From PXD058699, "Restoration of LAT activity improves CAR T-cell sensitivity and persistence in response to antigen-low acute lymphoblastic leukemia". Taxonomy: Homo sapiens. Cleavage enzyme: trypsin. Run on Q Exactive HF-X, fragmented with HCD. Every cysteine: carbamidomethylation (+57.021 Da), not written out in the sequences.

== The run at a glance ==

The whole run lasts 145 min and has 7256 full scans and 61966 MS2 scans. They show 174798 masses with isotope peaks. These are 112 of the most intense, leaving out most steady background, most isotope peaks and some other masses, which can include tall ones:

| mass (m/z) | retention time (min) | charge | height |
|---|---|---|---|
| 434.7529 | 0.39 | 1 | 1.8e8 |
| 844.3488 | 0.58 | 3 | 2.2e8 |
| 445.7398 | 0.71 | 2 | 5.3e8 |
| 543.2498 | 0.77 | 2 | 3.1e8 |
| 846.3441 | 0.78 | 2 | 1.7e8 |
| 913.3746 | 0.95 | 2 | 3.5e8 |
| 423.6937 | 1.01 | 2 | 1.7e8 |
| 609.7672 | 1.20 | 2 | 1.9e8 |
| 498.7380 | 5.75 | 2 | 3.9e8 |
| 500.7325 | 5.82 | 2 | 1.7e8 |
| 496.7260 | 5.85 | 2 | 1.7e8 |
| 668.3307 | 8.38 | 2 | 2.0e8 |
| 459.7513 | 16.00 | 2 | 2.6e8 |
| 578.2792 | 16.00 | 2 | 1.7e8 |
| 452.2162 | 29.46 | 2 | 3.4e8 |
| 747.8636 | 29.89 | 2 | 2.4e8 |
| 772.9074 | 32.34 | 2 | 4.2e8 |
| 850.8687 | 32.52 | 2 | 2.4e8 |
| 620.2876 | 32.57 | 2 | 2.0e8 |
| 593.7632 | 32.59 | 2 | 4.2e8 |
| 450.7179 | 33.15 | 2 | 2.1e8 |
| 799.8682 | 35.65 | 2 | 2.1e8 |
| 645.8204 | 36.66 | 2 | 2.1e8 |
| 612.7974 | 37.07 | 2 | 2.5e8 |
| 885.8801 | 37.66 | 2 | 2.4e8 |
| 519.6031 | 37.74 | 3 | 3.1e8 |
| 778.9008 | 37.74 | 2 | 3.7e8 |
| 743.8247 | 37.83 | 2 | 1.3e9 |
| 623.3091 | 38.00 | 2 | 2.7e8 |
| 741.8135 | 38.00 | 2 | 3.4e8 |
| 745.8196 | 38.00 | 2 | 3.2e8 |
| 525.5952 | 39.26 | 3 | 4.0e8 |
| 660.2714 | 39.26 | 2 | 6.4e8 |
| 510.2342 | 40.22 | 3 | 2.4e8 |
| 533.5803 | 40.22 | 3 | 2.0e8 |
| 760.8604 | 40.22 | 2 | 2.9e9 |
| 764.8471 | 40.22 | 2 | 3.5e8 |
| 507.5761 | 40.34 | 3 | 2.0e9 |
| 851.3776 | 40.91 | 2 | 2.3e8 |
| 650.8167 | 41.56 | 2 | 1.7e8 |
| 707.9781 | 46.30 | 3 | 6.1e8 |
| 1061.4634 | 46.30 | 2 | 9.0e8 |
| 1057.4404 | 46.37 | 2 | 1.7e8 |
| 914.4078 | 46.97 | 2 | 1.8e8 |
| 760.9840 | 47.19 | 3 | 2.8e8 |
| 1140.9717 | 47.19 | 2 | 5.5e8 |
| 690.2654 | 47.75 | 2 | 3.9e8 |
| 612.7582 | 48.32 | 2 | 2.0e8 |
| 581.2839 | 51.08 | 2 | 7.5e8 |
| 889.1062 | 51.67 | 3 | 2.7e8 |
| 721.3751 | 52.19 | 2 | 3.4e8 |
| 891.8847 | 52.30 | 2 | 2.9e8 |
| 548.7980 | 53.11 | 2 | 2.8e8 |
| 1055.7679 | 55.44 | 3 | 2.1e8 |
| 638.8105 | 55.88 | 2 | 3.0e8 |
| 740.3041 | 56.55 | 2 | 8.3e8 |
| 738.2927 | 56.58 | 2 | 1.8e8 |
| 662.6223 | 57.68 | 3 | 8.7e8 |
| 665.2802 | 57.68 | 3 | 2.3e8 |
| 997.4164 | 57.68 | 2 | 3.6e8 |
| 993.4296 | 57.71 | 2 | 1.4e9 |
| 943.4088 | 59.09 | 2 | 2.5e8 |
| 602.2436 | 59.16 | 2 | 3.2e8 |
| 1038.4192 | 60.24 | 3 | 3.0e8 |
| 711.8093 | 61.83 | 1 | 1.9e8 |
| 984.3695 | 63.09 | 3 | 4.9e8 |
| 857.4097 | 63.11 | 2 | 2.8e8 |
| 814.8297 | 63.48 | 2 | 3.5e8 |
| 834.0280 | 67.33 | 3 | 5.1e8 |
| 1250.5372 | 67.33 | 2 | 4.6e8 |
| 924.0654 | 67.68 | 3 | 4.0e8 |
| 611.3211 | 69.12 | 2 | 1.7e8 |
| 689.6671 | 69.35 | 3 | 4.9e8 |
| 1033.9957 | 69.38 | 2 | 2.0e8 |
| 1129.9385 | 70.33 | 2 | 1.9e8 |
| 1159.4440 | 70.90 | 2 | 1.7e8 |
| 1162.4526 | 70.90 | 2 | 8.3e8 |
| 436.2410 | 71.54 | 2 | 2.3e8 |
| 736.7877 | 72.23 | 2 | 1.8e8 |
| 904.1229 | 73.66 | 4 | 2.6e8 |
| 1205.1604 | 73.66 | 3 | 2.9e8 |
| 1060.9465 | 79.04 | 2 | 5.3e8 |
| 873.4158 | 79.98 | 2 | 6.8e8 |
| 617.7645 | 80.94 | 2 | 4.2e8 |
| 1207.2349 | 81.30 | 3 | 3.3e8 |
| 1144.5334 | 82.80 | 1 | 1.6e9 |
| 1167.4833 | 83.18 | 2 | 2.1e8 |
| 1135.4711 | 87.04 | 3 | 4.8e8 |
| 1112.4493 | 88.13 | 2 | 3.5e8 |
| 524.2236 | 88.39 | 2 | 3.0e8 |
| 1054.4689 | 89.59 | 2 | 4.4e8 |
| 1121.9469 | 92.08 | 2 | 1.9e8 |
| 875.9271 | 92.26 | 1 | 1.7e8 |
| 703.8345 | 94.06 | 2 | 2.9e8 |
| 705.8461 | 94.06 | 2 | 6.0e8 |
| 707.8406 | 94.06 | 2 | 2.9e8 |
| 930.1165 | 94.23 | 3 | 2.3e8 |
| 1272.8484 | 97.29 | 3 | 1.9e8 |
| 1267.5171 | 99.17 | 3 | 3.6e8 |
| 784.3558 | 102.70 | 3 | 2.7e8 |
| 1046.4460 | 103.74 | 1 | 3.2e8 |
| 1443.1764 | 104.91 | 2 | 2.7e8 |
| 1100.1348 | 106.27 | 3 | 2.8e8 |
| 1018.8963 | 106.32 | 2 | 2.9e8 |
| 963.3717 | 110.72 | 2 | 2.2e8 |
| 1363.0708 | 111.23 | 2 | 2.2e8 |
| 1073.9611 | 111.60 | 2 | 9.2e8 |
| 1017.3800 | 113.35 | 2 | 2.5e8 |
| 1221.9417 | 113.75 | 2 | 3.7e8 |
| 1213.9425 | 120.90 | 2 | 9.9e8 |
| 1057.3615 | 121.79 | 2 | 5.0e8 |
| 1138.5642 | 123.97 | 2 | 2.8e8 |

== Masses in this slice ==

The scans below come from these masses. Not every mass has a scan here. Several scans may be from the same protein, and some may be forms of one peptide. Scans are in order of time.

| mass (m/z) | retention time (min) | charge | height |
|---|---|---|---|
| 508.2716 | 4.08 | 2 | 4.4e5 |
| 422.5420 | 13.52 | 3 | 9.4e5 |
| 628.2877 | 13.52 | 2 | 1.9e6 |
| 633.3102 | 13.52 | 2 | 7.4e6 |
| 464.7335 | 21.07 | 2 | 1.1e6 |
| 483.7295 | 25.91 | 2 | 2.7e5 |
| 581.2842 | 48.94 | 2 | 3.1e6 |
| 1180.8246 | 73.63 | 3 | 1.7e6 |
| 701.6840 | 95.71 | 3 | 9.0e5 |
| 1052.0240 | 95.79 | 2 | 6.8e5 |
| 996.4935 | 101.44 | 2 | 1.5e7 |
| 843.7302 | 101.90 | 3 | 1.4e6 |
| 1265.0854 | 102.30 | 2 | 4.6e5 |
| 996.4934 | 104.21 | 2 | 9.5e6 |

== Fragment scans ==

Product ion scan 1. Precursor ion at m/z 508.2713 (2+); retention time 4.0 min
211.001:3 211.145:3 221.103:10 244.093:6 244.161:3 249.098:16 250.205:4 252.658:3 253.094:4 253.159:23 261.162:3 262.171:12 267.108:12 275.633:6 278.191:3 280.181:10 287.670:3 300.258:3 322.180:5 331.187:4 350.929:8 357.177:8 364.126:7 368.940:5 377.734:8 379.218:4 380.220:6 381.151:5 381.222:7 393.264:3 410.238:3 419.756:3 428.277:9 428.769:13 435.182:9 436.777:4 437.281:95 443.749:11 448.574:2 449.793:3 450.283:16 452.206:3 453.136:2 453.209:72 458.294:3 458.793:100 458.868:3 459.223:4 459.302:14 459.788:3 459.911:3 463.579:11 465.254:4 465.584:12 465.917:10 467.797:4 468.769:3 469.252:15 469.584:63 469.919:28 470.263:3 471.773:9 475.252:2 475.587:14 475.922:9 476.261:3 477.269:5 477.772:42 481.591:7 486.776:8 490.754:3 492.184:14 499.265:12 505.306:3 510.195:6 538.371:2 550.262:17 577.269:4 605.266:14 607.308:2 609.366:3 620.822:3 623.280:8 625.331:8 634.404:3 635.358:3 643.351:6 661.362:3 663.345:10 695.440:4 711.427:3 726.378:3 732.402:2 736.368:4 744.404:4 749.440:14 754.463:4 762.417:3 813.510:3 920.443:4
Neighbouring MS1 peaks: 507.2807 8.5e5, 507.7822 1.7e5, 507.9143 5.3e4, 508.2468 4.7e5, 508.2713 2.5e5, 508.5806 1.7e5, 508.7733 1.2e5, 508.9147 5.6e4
Proposed sequence: EHDQLIEK[+4.0251] (confident)
Peak identities: 249.098 is b2-H2O, 262.171 is y2-H2O, 267.108 is b2, 280.181 is y2, 364.126 is b3-H2O, 393.264 is y3, 443.749 is y7^2, 492.184 is b4-H2O, 499.265 is precursor-H2O^2, 510.195 is b4, 605.266 is b5-H2O, 623.280 is b5, 634.404 is y5, 732.402 is y6-NH3, 736.368 is b6, 749.440 is y6

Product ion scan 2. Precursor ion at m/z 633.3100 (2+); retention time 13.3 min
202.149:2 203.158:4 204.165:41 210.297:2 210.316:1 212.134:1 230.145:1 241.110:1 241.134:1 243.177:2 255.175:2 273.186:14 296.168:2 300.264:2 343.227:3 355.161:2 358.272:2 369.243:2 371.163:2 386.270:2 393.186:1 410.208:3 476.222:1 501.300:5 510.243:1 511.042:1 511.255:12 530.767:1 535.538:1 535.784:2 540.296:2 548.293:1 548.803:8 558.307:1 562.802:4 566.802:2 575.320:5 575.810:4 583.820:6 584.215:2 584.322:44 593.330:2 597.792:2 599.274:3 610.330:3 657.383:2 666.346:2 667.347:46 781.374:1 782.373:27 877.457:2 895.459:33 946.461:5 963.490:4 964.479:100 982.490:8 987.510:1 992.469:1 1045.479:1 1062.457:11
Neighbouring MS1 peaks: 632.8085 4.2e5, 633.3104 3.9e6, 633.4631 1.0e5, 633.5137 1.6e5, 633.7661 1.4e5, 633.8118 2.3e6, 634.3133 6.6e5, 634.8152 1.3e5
Proposed sequence: AK[+4.0251]S[+79.9663]LDGVTNDR[+6.0201] (confident)
Peak identities: 204.165 is b2, 273.186 is b3-H3PO4, 296.168 is y2, 371.163 is b3, 386.270 is b4-H3PO4, 393.186 is y3-NH3, 410.208 is y3, 501.300 is b5-H3PO4, 511.255 is y4, 548.803 is y10-H3PO4^2, 584.322 is precursor-H3PO4^2, 597.792 is y10^2, 599.274 is b5, 610.330 is y5, 657.383 is b7-H3PO4, 667.347 is y6, 782.373 is y7, 895.459 is y8, 964.479 is y9-H3PO4, 987.510 is b10-H3PO4, 1062.457 is y9

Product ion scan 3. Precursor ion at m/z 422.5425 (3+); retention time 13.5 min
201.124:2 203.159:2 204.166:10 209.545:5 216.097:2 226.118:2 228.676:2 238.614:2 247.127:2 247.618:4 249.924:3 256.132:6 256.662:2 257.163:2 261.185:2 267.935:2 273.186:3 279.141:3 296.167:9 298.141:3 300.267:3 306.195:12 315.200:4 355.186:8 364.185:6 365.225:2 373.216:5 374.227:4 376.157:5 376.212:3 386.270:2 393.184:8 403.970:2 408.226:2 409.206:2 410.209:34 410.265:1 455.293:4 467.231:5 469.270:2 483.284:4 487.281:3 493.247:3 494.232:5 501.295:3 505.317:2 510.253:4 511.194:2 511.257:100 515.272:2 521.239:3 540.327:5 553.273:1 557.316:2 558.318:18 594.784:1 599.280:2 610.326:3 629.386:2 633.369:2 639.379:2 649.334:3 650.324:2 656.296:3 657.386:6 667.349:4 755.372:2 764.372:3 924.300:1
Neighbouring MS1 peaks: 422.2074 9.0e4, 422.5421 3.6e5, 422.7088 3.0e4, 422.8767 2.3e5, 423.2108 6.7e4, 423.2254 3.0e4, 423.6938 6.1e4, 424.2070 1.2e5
The same neutral mass as scan 2, in a different charge state and at about the same time. Recurring here: that scan's b2, b5, y2, y3, y4, y5 and y6.
Proposed sequence: AK[+4.0251]S[+79.9663]LDGVTNDR[+6.0201] (confident)
Peak identities: 201.124 is VT internal, 204.166 is b2, 216.097 is TN internal, 247.127 is y4-H2O^2, 247.618 is y4-NH3^2, 256.132 is y4^2, 273.186 is b3-H3PO4, 279.141 is y2-NH3, 296.167 is y2, 386.270 is b4-H3PO4, 393.184 is y3-NH3, 410.209 is y3, 493.247 is y4-H2O, 494.232 is y4-NH3, 501.295 is b5-H3PO4, 511.257 is y4, 558.318 is b6-H3PO4, 599.280 is b5, 610.326 is y5, 649.334 is y6-H2O, 650.324 is y6-NH3, 656.296 is b6, 657.386 is b7-H3PO4, 667.349 is y6, 755.372 is b7, 764.372 is y7-H2O

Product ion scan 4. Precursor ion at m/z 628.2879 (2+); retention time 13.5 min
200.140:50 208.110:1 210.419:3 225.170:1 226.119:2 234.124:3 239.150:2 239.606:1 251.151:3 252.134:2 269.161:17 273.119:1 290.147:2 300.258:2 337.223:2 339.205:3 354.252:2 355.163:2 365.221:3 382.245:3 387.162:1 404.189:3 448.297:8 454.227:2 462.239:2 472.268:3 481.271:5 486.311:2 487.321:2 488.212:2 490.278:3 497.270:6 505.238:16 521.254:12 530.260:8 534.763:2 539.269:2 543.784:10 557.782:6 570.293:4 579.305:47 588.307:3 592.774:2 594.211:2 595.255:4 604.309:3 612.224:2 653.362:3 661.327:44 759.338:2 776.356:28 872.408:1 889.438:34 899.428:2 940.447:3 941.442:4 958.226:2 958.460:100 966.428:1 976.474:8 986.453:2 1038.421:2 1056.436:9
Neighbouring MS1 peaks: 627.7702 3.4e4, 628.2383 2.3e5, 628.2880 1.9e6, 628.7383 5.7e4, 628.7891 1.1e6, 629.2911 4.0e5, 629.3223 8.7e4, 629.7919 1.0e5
Proposed sequence: AKS[+79.9663]LDGVTNDR (confident)
Peak identities: 200.140 is b2, 269.161 is b3-H3PO4, 273.119 is y2-NH3, 290.147 is y2, 382.245 is b4-H3PO4, 387.162 is y3-NH3, 404.189 is y3, 488.212 is y4-NH3, 497.270 is b5-H3PO4, 505.238 is y4, 543.784 is y10-H3PO4^2, 579.305 is precursor-H3PO4^2, 592.774 is y10^2, 595.255 is b5, 604.309 is y5, 653.362 is b7-H3PO4, 661.327 is y6, 776.356 is y7, 872.408 is y8-NH3, 889.438 is y8, 958.460 is y9-H3PO4, 966.428 is b9, 1038.421 is y9-H2O, 1056.436 is y9

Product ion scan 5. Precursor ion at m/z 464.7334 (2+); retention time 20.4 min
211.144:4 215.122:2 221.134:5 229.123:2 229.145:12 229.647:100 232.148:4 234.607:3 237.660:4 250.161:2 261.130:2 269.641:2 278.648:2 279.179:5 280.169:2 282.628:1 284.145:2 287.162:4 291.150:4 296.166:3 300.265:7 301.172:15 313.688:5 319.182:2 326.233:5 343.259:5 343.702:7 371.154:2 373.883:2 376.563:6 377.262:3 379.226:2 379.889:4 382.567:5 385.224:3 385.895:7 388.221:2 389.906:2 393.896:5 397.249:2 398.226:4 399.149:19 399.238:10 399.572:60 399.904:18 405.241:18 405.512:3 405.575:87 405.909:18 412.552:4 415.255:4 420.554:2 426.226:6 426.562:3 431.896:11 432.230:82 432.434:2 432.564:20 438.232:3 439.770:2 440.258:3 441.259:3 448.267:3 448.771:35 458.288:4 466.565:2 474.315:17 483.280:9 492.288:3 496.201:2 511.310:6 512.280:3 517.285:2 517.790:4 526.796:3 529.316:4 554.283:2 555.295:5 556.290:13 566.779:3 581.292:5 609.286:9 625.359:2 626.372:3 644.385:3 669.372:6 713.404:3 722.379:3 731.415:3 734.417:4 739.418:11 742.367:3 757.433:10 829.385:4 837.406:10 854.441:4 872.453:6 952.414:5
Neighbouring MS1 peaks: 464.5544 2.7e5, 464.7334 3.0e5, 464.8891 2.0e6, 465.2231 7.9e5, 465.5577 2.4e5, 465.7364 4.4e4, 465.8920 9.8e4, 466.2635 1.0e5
Proposed sequence: no peptide assigned

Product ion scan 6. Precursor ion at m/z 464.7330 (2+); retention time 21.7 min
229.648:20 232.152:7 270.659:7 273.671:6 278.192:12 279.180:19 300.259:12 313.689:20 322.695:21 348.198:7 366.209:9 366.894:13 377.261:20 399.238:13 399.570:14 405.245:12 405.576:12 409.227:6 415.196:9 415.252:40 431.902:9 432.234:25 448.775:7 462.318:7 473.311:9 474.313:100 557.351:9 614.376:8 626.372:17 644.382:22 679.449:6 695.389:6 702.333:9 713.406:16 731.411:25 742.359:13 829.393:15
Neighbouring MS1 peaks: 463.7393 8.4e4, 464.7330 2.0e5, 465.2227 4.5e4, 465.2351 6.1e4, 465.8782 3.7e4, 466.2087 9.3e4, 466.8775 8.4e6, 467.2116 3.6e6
Proposed sequence: VSST[+79.9663]PPVR[+6.0201] (confident)
Peak identities: 279.180 is y5-H3PO4^2, 322.695 is y6-H3PO4^2, 366.209 is y7-H3PO4^2, 377.261 is y3, 415.196 is y7^2, 474.313 is y4, 557.351 is y5-H3PO4, 644.382 is y6-H3PO4, 731.411 is y7-H3PO4, 742.359 is y6, 829.393 is y7

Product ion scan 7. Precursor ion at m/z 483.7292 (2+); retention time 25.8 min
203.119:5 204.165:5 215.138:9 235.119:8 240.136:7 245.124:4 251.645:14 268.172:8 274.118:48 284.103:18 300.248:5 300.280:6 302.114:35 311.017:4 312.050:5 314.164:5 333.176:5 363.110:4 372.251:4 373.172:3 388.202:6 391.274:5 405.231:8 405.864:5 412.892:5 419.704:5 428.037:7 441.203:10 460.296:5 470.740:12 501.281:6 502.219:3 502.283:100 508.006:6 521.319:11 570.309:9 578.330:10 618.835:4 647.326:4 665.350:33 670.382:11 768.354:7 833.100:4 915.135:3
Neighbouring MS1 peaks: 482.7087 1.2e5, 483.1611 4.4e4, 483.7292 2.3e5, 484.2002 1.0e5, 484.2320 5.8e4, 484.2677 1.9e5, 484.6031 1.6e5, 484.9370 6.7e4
Proposed sequence: DWYPHSR[+6.0201] (fairly confident)
Peak identities: 235.119 is PH internal, 251.645 is y4^2, 268.172 is y2, 274.118 is a2, 284.103 is b2-H2O, 302.114 is b2, 333.176 is y5^2, 388.202 is y3-NH3, 405.231 is y3, 502.283 is y4, 647.326 is y5-H2O, 665.350 is y5

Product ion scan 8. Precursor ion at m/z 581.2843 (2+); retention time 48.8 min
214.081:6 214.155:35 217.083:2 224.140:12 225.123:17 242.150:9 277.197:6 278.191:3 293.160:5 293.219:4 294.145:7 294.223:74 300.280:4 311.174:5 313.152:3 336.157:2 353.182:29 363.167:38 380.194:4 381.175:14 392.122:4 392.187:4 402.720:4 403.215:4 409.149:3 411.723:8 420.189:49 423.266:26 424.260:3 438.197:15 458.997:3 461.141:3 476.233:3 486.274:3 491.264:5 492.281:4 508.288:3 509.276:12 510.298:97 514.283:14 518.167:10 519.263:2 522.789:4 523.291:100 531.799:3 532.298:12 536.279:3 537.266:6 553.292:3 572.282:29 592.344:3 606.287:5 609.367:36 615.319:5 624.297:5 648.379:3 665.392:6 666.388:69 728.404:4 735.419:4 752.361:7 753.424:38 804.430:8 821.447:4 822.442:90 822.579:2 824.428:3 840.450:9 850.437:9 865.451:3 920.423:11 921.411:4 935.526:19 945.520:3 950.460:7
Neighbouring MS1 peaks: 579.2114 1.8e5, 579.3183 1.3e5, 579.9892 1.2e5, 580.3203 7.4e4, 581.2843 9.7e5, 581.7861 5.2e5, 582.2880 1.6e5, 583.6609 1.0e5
Proposed sequence: QLS[+79.9663]SGVSEIR[+6.0201] (confident)
Peak identities: 214.155 is a2, 217.083 is SE internal, 224.140 is b2-H2O, 225.123 is b2-NH3, 242.150 is b2, 277.197 is y2-NH3, 294.223 is y2, 311.174 is b3-H3PO4, 392.122 is b3-NH3, 409.149 is b3, 411.723 is y8-H3PO4^2, 423.266 is y3, 510.298 is y4, 532.298 is precursor-H3PO4^2, 572.282 is precursor-H2O^2, 592.344 is y5-NH3, 609.367 is y5, 648.379 is y6-H2O, 666.388 is y6, 753.424 is y7, 822.442 is y8-H3PO4, 920.423 is y8, 935.526 is y9-H3PO4

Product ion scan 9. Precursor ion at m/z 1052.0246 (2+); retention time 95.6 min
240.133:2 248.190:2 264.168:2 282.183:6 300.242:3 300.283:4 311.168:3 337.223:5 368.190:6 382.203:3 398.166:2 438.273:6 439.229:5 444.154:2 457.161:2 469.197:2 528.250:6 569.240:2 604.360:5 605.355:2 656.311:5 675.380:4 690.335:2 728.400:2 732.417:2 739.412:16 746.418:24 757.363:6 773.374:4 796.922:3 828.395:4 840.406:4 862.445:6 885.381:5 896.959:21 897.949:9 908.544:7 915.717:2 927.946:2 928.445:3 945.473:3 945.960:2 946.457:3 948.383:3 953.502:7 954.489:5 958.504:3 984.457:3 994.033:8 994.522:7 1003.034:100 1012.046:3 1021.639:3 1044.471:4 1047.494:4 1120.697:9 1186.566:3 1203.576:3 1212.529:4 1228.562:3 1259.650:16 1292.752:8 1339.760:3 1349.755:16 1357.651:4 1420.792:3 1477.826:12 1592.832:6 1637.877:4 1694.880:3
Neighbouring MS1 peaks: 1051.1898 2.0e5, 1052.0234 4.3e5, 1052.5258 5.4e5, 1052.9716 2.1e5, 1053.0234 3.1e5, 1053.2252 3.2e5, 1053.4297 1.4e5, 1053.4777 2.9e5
Proposed sequence: VLS[+79.9663]MDGAGGDVLR[+6.0201]PPLAGCK[+4.0251] (confident)
Peak identities: 282.183 is b3-H3PO4, 311.168 is y2, 368.190 is y3, 439.229 is y4, 528.250 is b5-H3PO4, 656.311 is b7-H3PO4, 675.380 is y13^2, 739.412 is y15^2, 746.418 is y7, 796.922 is y16^2, 862.445 is y17^2, 885.381 is b10-H3PO4, 896.959 is b18^2, 908.544 is y8, 945.960 is y18^2, 946.457 is y18^2 13C, 953.502 is y19-H3PO4^2, 984.457 is b11-H3PO4, 1003.034 is precursor-H3PO4^2, 1021.639 is y9, 1120.697 is y10, 1259.650 is b13-H3PO4, 1292.752 is y12, 1349.755 is y13, 1357.651 is b13, 1420.792 is y14, 1477.826 is y15, 1592.832 is y16, 1637.877 is b17-H3PO4, 1694.880 is b18-H3PO4

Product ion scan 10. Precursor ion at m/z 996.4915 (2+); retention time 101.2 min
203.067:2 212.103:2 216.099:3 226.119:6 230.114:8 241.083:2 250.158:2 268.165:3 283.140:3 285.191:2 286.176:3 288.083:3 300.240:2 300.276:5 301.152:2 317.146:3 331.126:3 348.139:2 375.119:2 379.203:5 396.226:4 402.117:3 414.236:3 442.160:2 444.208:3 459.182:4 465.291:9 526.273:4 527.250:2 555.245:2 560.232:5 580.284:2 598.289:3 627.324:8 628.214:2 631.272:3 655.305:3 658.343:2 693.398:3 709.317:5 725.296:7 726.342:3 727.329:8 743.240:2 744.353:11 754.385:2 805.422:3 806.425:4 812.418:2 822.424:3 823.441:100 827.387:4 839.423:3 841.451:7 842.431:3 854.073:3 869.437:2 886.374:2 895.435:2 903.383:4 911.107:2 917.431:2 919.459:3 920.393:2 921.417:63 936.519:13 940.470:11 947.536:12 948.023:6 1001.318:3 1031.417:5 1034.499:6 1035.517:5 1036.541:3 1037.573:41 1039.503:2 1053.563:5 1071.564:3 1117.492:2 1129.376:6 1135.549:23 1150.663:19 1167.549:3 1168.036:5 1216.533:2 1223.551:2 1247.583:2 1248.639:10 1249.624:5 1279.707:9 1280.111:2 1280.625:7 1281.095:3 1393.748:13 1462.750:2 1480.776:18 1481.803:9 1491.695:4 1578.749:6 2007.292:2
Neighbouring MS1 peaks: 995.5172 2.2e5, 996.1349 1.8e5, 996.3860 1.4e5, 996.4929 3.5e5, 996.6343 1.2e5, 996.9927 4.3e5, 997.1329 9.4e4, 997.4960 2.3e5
Proposed sequence: LATQSNEITIPVTFES[+79.9663]R[+6.0201] (confident)
Peak identities: 212.103 is TQ-H2O internal, 216.099 is QS internal, 230.114 is TQ internal, 250.158 is y2-H3PO4, 268.165 is b3-H2O, 283.140 is ATQ-H2O internal, 286.176 is b3, 301.152 is ATQ internal, 317.146 is TQS internal, 331.126 is SNE internal, 348.139 is y2, 379.203 is y3-H3PO4, 396.226 is b4-H2O, 414.236 is b4, 444.208 is SNEI internal, 459.182 is QSNE internal, 526.273 is y4-H3PO4, 598.289 is b6-NH3, 627.324 is y5-H3PO4, 725.296 is y5, 726.342 is b7-H2O, 727.329 is b7-NH3, 744.353 is b7, 823.441 is y7-H3PO4, 839.423 is b8-H2O, 895.435 is y15-H2O^2, 921.417 is y7, 936.519 is y8-H3PO4, 940.470 is b9-H2O, 1034.499 is y8, 1037.573 is y9-H3PO4, 1053.563 is b10-H2O, 1071.564 is b10, 1135.549 is y9, 1150.663 is y10-H3PO4, 1248.639 is y10, 1279.707 is y11-H3PO4, 1393.748 is y12-H3PO4, 1480.776 is y13-H3PO4, 1578.749 is y13

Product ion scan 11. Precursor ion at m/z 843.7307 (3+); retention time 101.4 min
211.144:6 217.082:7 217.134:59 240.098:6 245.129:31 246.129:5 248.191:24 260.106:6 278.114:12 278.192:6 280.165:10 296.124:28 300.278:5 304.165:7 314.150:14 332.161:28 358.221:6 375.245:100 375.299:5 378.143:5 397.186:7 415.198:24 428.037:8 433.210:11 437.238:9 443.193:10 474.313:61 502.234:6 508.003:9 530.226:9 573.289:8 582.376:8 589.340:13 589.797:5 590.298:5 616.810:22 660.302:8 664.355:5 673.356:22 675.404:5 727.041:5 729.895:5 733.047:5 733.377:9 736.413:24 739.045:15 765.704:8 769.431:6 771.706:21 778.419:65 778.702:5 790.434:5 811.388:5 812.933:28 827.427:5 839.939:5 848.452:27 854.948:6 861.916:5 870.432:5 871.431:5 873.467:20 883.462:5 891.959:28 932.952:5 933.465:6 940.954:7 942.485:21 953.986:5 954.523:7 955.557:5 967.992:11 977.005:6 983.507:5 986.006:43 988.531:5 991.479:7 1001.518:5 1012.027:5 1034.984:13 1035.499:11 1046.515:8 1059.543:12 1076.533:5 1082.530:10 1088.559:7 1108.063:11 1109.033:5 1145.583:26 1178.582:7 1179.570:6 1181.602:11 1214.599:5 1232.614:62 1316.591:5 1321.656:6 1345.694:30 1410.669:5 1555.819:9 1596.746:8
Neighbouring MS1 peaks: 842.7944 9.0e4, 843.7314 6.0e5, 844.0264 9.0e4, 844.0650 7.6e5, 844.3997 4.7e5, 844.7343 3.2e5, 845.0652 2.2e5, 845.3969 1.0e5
Proposed sequence: ESPFSTSAS[+79.9663]PLLSGSQHFDVPPR[+6.0201] (confident)
Peak identities: 211.144 is PL internal, 217.082 is b2, 217.134 is PF-CO internal, 245.129 is PF internal, 278.192 is y2, 296.124 is b3-H2O, 314.150 is SPF-H2O internal, 332.161 is SPF internal, 358.221 is y3-NH3, 375.245 is y3, 378.143 is S[+79.9663]PL internal, 433.210 is PFST internal, 437.238 is y7^2, 443.193 is b4-H2O, 474.313 is y4, 530.226 is b5-H2O, 573.289 is y10^2, 589.340 is y5, 616.810 is y11^2, 673.356 is y12^2, 729.895 is y13^2, 736.413 is y6, 771.706 is y21^3, 778.419 is y14^2, 812.933 is y15-H3PO4^2, 848.452 is y16-H3PO4^2, 861.916 is y15^2, 873.467 is y7, 891.959 is y17-H3PO4^2, 940.954 is y17^2, 942.485 is y18-H3PO4^2, 983.507 is y8-H2O, 986.006 is y19-H3PO4^2, 991.479 is y18^2, 1001.518 is y8, 1034.984 is y19^2, 1059.543 is y20-H3PO4^2, 1088.559 is y9, 1108.063 is y21-H3PO4^2, 1145.583 is y10, 1214.599 is y11-H2O, 1232.614 is y11, 1345.694 is y12, 1555.819 is y14

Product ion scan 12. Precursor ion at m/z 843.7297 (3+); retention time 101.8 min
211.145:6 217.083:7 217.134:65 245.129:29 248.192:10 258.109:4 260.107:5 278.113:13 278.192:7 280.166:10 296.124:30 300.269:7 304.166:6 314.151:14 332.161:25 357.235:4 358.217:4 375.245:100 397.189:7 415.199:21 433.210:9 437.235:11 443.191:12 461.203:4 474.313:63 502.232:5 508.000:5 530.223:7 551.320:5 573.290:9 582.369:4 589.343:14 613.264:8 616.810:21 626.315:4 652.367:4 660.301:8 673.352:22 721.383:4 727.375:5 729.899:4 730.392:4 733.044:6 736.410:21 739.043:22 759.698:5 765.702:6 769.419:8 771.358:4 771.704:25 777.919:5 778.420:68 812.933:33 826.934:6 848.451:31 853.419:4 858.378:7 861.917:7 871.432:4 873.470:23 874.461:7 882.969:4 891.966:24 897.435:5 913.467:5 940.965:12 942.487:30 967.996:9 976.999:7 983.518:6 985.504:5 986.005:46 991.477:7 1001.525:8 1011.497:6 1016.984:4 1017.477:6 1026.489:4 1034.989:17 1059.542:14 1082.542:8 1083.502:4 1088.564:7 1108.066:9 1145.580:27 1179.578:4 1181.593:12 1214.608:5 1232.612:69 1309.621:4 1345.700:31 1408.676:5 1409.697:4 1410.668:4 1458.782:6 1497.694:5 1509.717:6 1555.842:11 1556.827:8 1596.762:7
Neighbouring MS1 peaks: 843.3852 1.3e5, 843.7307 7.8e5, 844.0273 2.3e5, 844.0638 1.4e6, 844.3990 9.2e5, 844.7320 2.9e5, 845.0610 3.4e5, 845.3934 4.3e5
Same precursor as scan 11 and at about the same time. The peaks in common include that scan's y13^2, y14, y14^2, y15^2, y17^2, y18^2, y19^2 and y21^3.
Proposed sequence: ESPFSTSAS[+79.9663]PLLSGSQHFDVPPR[+6.0201] (confident)
Peak identities: 211.145 is PL internal, 217.083 is b2, 217.134 is PF-CO internal, 245.129 is PF internal, 278.192 is y2, 296.124 is b3-H2O, 314.151 is SPF-H2O internal, 332.161 is SPF internal, 357.235 is y3-H2O, 358.217 is y3-NH3, 375.245 is y3, 433.210 is a4, 437.235 is y7^2, 443.191 is b4-H2O, 461.203 is b4, 474.313 is y4, 530.223 is b5-H2O, 573.290 is y10^2, 589.343 is y5, 616.810 is y11^2, 673.352 is y12^2, 721.383 is y13-NH3^2, 729.899 is y13^2, 736.410 is y6, 769.419 is y14-H2O^2, 771.704 is y21^3, 778.420 is y14^2, 812.933 is y15-H3PO4^2, 848.451 is y16-H3PO4^2, 853.419 is y15-NH3^2, 861.917 is y15^2, 873.470 is y7, 891.966 is y17-H3PO4^2, 897.435 is y16^2, 940.965 is y17^2, 942.487 is y18-H3PO4^2, 983.518 is y8-H2O, 986.005 is y19-H3PO4^2, 991.477 is y18^2, 1001.525 is y8, 1026.489 is y19-NH3^2, 1034.989 is y19^2, 1059.542 is y20-H3PO4^2, 1088.564 is y9, 1108.066 is y21-H3PO4^2, 1145.580 is y10, 1214.608 is y11-H2O, 1232.612 is y11, 1345.700 is y12, 1458.782 is y13, 1555.842 is y14

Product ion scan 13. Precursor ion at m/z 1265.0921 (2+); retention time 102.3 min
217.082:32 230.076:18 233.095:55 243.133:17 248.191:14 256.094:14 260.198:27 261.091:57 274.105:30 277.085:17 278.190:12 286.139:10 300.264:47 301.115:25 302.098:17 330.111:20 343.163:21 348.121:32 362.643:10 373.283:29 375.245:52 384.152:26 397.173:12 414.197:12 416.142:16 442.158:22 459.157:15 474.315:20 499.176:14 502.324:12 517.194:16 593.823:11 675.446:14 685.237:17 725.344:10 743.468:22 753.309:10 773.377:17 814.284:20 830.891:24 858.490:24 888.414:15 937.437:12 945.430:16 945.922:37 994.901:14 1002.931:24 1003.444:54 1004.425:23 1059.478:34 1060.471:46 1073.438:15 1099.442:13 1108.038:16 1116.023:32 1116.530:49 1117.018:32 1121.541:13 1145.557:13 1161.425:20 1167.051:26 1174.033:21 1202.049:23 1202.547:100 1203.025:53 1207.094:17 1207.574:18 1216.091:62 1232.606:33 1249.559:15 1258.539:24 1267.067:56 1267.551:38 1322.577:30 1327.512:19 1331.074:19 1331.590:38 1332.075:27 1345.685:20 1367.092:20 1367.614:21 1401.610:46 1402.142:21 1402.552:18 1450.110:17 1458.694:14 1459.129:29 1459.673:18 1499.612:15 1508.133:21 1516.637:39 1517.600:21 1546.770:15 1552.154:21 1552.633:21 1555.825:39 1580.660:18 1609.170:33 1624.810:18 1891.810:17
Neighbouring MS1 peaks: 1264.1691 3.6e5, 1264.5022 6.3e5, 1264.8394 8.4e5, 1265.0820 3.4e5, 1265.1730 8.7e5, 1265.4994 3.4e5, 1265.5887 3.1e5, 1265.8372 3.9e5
Proposed sequence: ESPFSTSAS[+79.9663]PLLSGSQHFDVPPR[+6.0201] (doubtful); else ESPFS[+79.9663]TSASPLLSGSQHFDVPPR[+6.0201] (doubtful); else ESPFSTS[+79.9663]ASPLLSGSQHFDVPPR[+6.0201] (doubtful); else ES[+79.9663]PFSTSASPLLSGSQHFDVPPR[+6.0201] (doubtful)
The fragments leave the site open.
Peak identities (first sequence): 217.082 is b2, 278.190 is y2, 286.139 is a3, 375.245 is y3, 474.315 is y4, 1145.557 is y10, 1216.091 is precursor-H3PO4^2, 1232.606 is y11, 1345.685 is y12, 1555.825 is y14

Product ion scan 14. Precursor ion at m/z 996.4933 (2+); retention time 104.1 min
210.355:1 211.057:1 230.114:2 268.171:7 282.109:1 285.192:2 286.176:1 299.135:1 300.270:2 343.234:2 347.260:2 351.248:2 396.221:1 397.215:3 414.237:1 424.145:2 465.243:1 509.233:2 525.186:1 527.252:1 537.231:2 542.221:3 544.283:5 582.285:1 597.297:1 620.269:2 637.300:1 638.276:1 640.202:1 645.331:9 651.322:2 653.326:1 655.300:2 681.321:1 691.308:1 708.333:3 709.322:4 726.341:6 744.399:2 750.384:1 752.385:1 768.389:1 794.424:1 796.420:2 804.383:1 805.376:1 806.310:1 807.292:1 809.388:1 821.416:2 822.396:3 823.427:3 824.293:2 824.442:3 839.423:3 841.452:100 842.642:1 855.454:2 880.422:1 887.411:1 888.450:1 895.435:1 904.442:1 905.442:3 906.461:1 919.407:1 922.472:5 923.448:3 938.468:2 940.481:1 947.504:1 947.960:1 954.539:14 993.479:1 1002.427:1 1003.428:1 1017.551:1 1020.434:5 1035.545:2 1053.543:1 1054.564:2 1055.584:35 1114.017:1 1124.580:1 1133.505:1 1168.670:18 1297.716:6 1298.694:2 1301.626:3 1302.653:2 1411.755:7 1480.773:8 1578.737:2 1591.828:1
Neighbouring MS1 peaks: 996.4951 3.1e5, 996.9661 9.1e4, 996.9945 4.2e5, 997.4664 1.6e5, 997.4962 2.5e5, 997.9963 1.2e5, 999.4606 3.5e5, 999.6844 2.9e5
The same precursor as scan 10, but 3 min later. A modification may sit on another residue here, which would move the fragments between the two sites. Recurring here: that scan's b3, b4 and y13.
Proposed sequence: LATQS[+79.9663]NEITIPVTFESR[+6.0201] (confident)
Peak identities: 230.114 is TQ internal, 268.171 is y2, 286.176 is b3, 396.221 is b4-H2O, 397.215 is y3, 414.237 is b4, 527.252 is y4-NH3, 544.283 is y4, 597.297 is b6-H3PO4, 645.331 is y5, 726.341 is b7-H3PO4, 744.399 is y6, 806.310 is b7-H2O, 807.292 is b7-NH3, 839.423 is b8-H3PO4, 841.452 is y7, 855.454 is y15-H3PO4^2, 895.435 is y15-H2O^2, 904.442 is y15^2, 940.481 is b9-H3PO4, 947.504 is precursor-H3PO4^2, 954.539 is y8, 1020.434 is b9-H2O, 1055.584 is y9, 1168.670 is y10, 1297.716 is y11, 1411.755 is y12, 1480.773 is y13-H3PO4, 1578.737 is y13

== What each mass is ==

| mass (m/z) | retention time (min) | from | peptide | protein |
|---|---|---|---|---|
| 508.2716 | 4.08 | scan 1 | EHDQLIEK[+4.0251] | XPO1 |
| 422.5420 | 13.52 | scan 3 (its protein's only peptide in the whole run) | AK[+4.0251]S[+79.9663]LDGVTNDR[+6.0201] | DHCR7 (rests on one peptide) |
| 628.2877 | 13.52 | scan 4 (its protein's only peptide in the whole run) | AKS[+79.9663]LDGVTNDR | DHCR7 (rests on one peptide) |
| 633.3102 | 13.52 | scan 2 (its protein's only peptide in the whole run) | AK[+4.0251]S[+79.9663]LDGVTNDR[+6.0201] | DHCR7 (rests on one peptide) |
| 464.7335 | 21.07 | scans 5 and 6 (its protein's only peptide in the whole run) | VSST[+79.9663]PPVR[+6.0201] | PCNX3 (rests on one peptide) |
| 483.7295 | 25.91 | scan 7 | DWYPHSR[+6.0201] | HSPB1 |
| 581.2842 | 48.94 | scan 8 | QLS[+79.9663]SGVSEIR[+6.0201] | HSPB1 |
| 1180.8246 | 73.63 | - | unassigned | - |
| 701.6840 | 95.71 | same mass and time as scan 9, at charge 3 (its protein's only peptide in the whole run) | VLS[+79.9663]MDGAGGDVLR[+6.0201]PPLAGCK[+4.0251] | PCNX3 (rests on one peptide) |
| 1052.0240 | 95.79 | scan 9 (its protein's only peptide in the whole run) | VLS[+79.9663]MDGAGGDVLR[+6.0201]PPLAGCK[+4.0251] | PCNX3 (rests on one peptide) |
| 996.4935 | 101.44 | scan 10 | LATQSNEITIPVTFES[+79.9663]R[+6.0201] | HSPB1 |
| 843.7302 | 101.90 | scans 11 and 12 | ESPFSTSAS[+79.9663]PLLSGSQHFDVPPR[+6.0201] | XPO1 |
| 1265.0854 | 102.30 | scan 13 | ESPFSTSAS[+79.9663]PLLSGSQHFDVPPR[+6.0201] (only a guess) | XPO1, if the peptide is right |
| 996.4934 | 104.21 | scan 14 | LATQS[+79.9663]NEITIPVTFESR[+6.0201] | HSPB1 |

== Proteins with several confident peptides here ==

- Scans 1, 11 and 12: 2 peptides of Exportin-1 (XPO1, O14980). These scans cover residues 332-339 and 383-405 of its 1071 residues. Scan 13 may belong here too.
- Scans 6 and 9: 2 peptides of Pecanex-like protein 3 (PCNX3, Q9H6A9). These scans cover residues 126-133 and 503-522 of its 2034 residues.
- Scans 7, 8, 10 and 14: 3 peptides of Heat shock protein beta-1 (HSPB1, P04792). These scans cover residues 21-27, 80-89 and 172-188 of its 205 residues.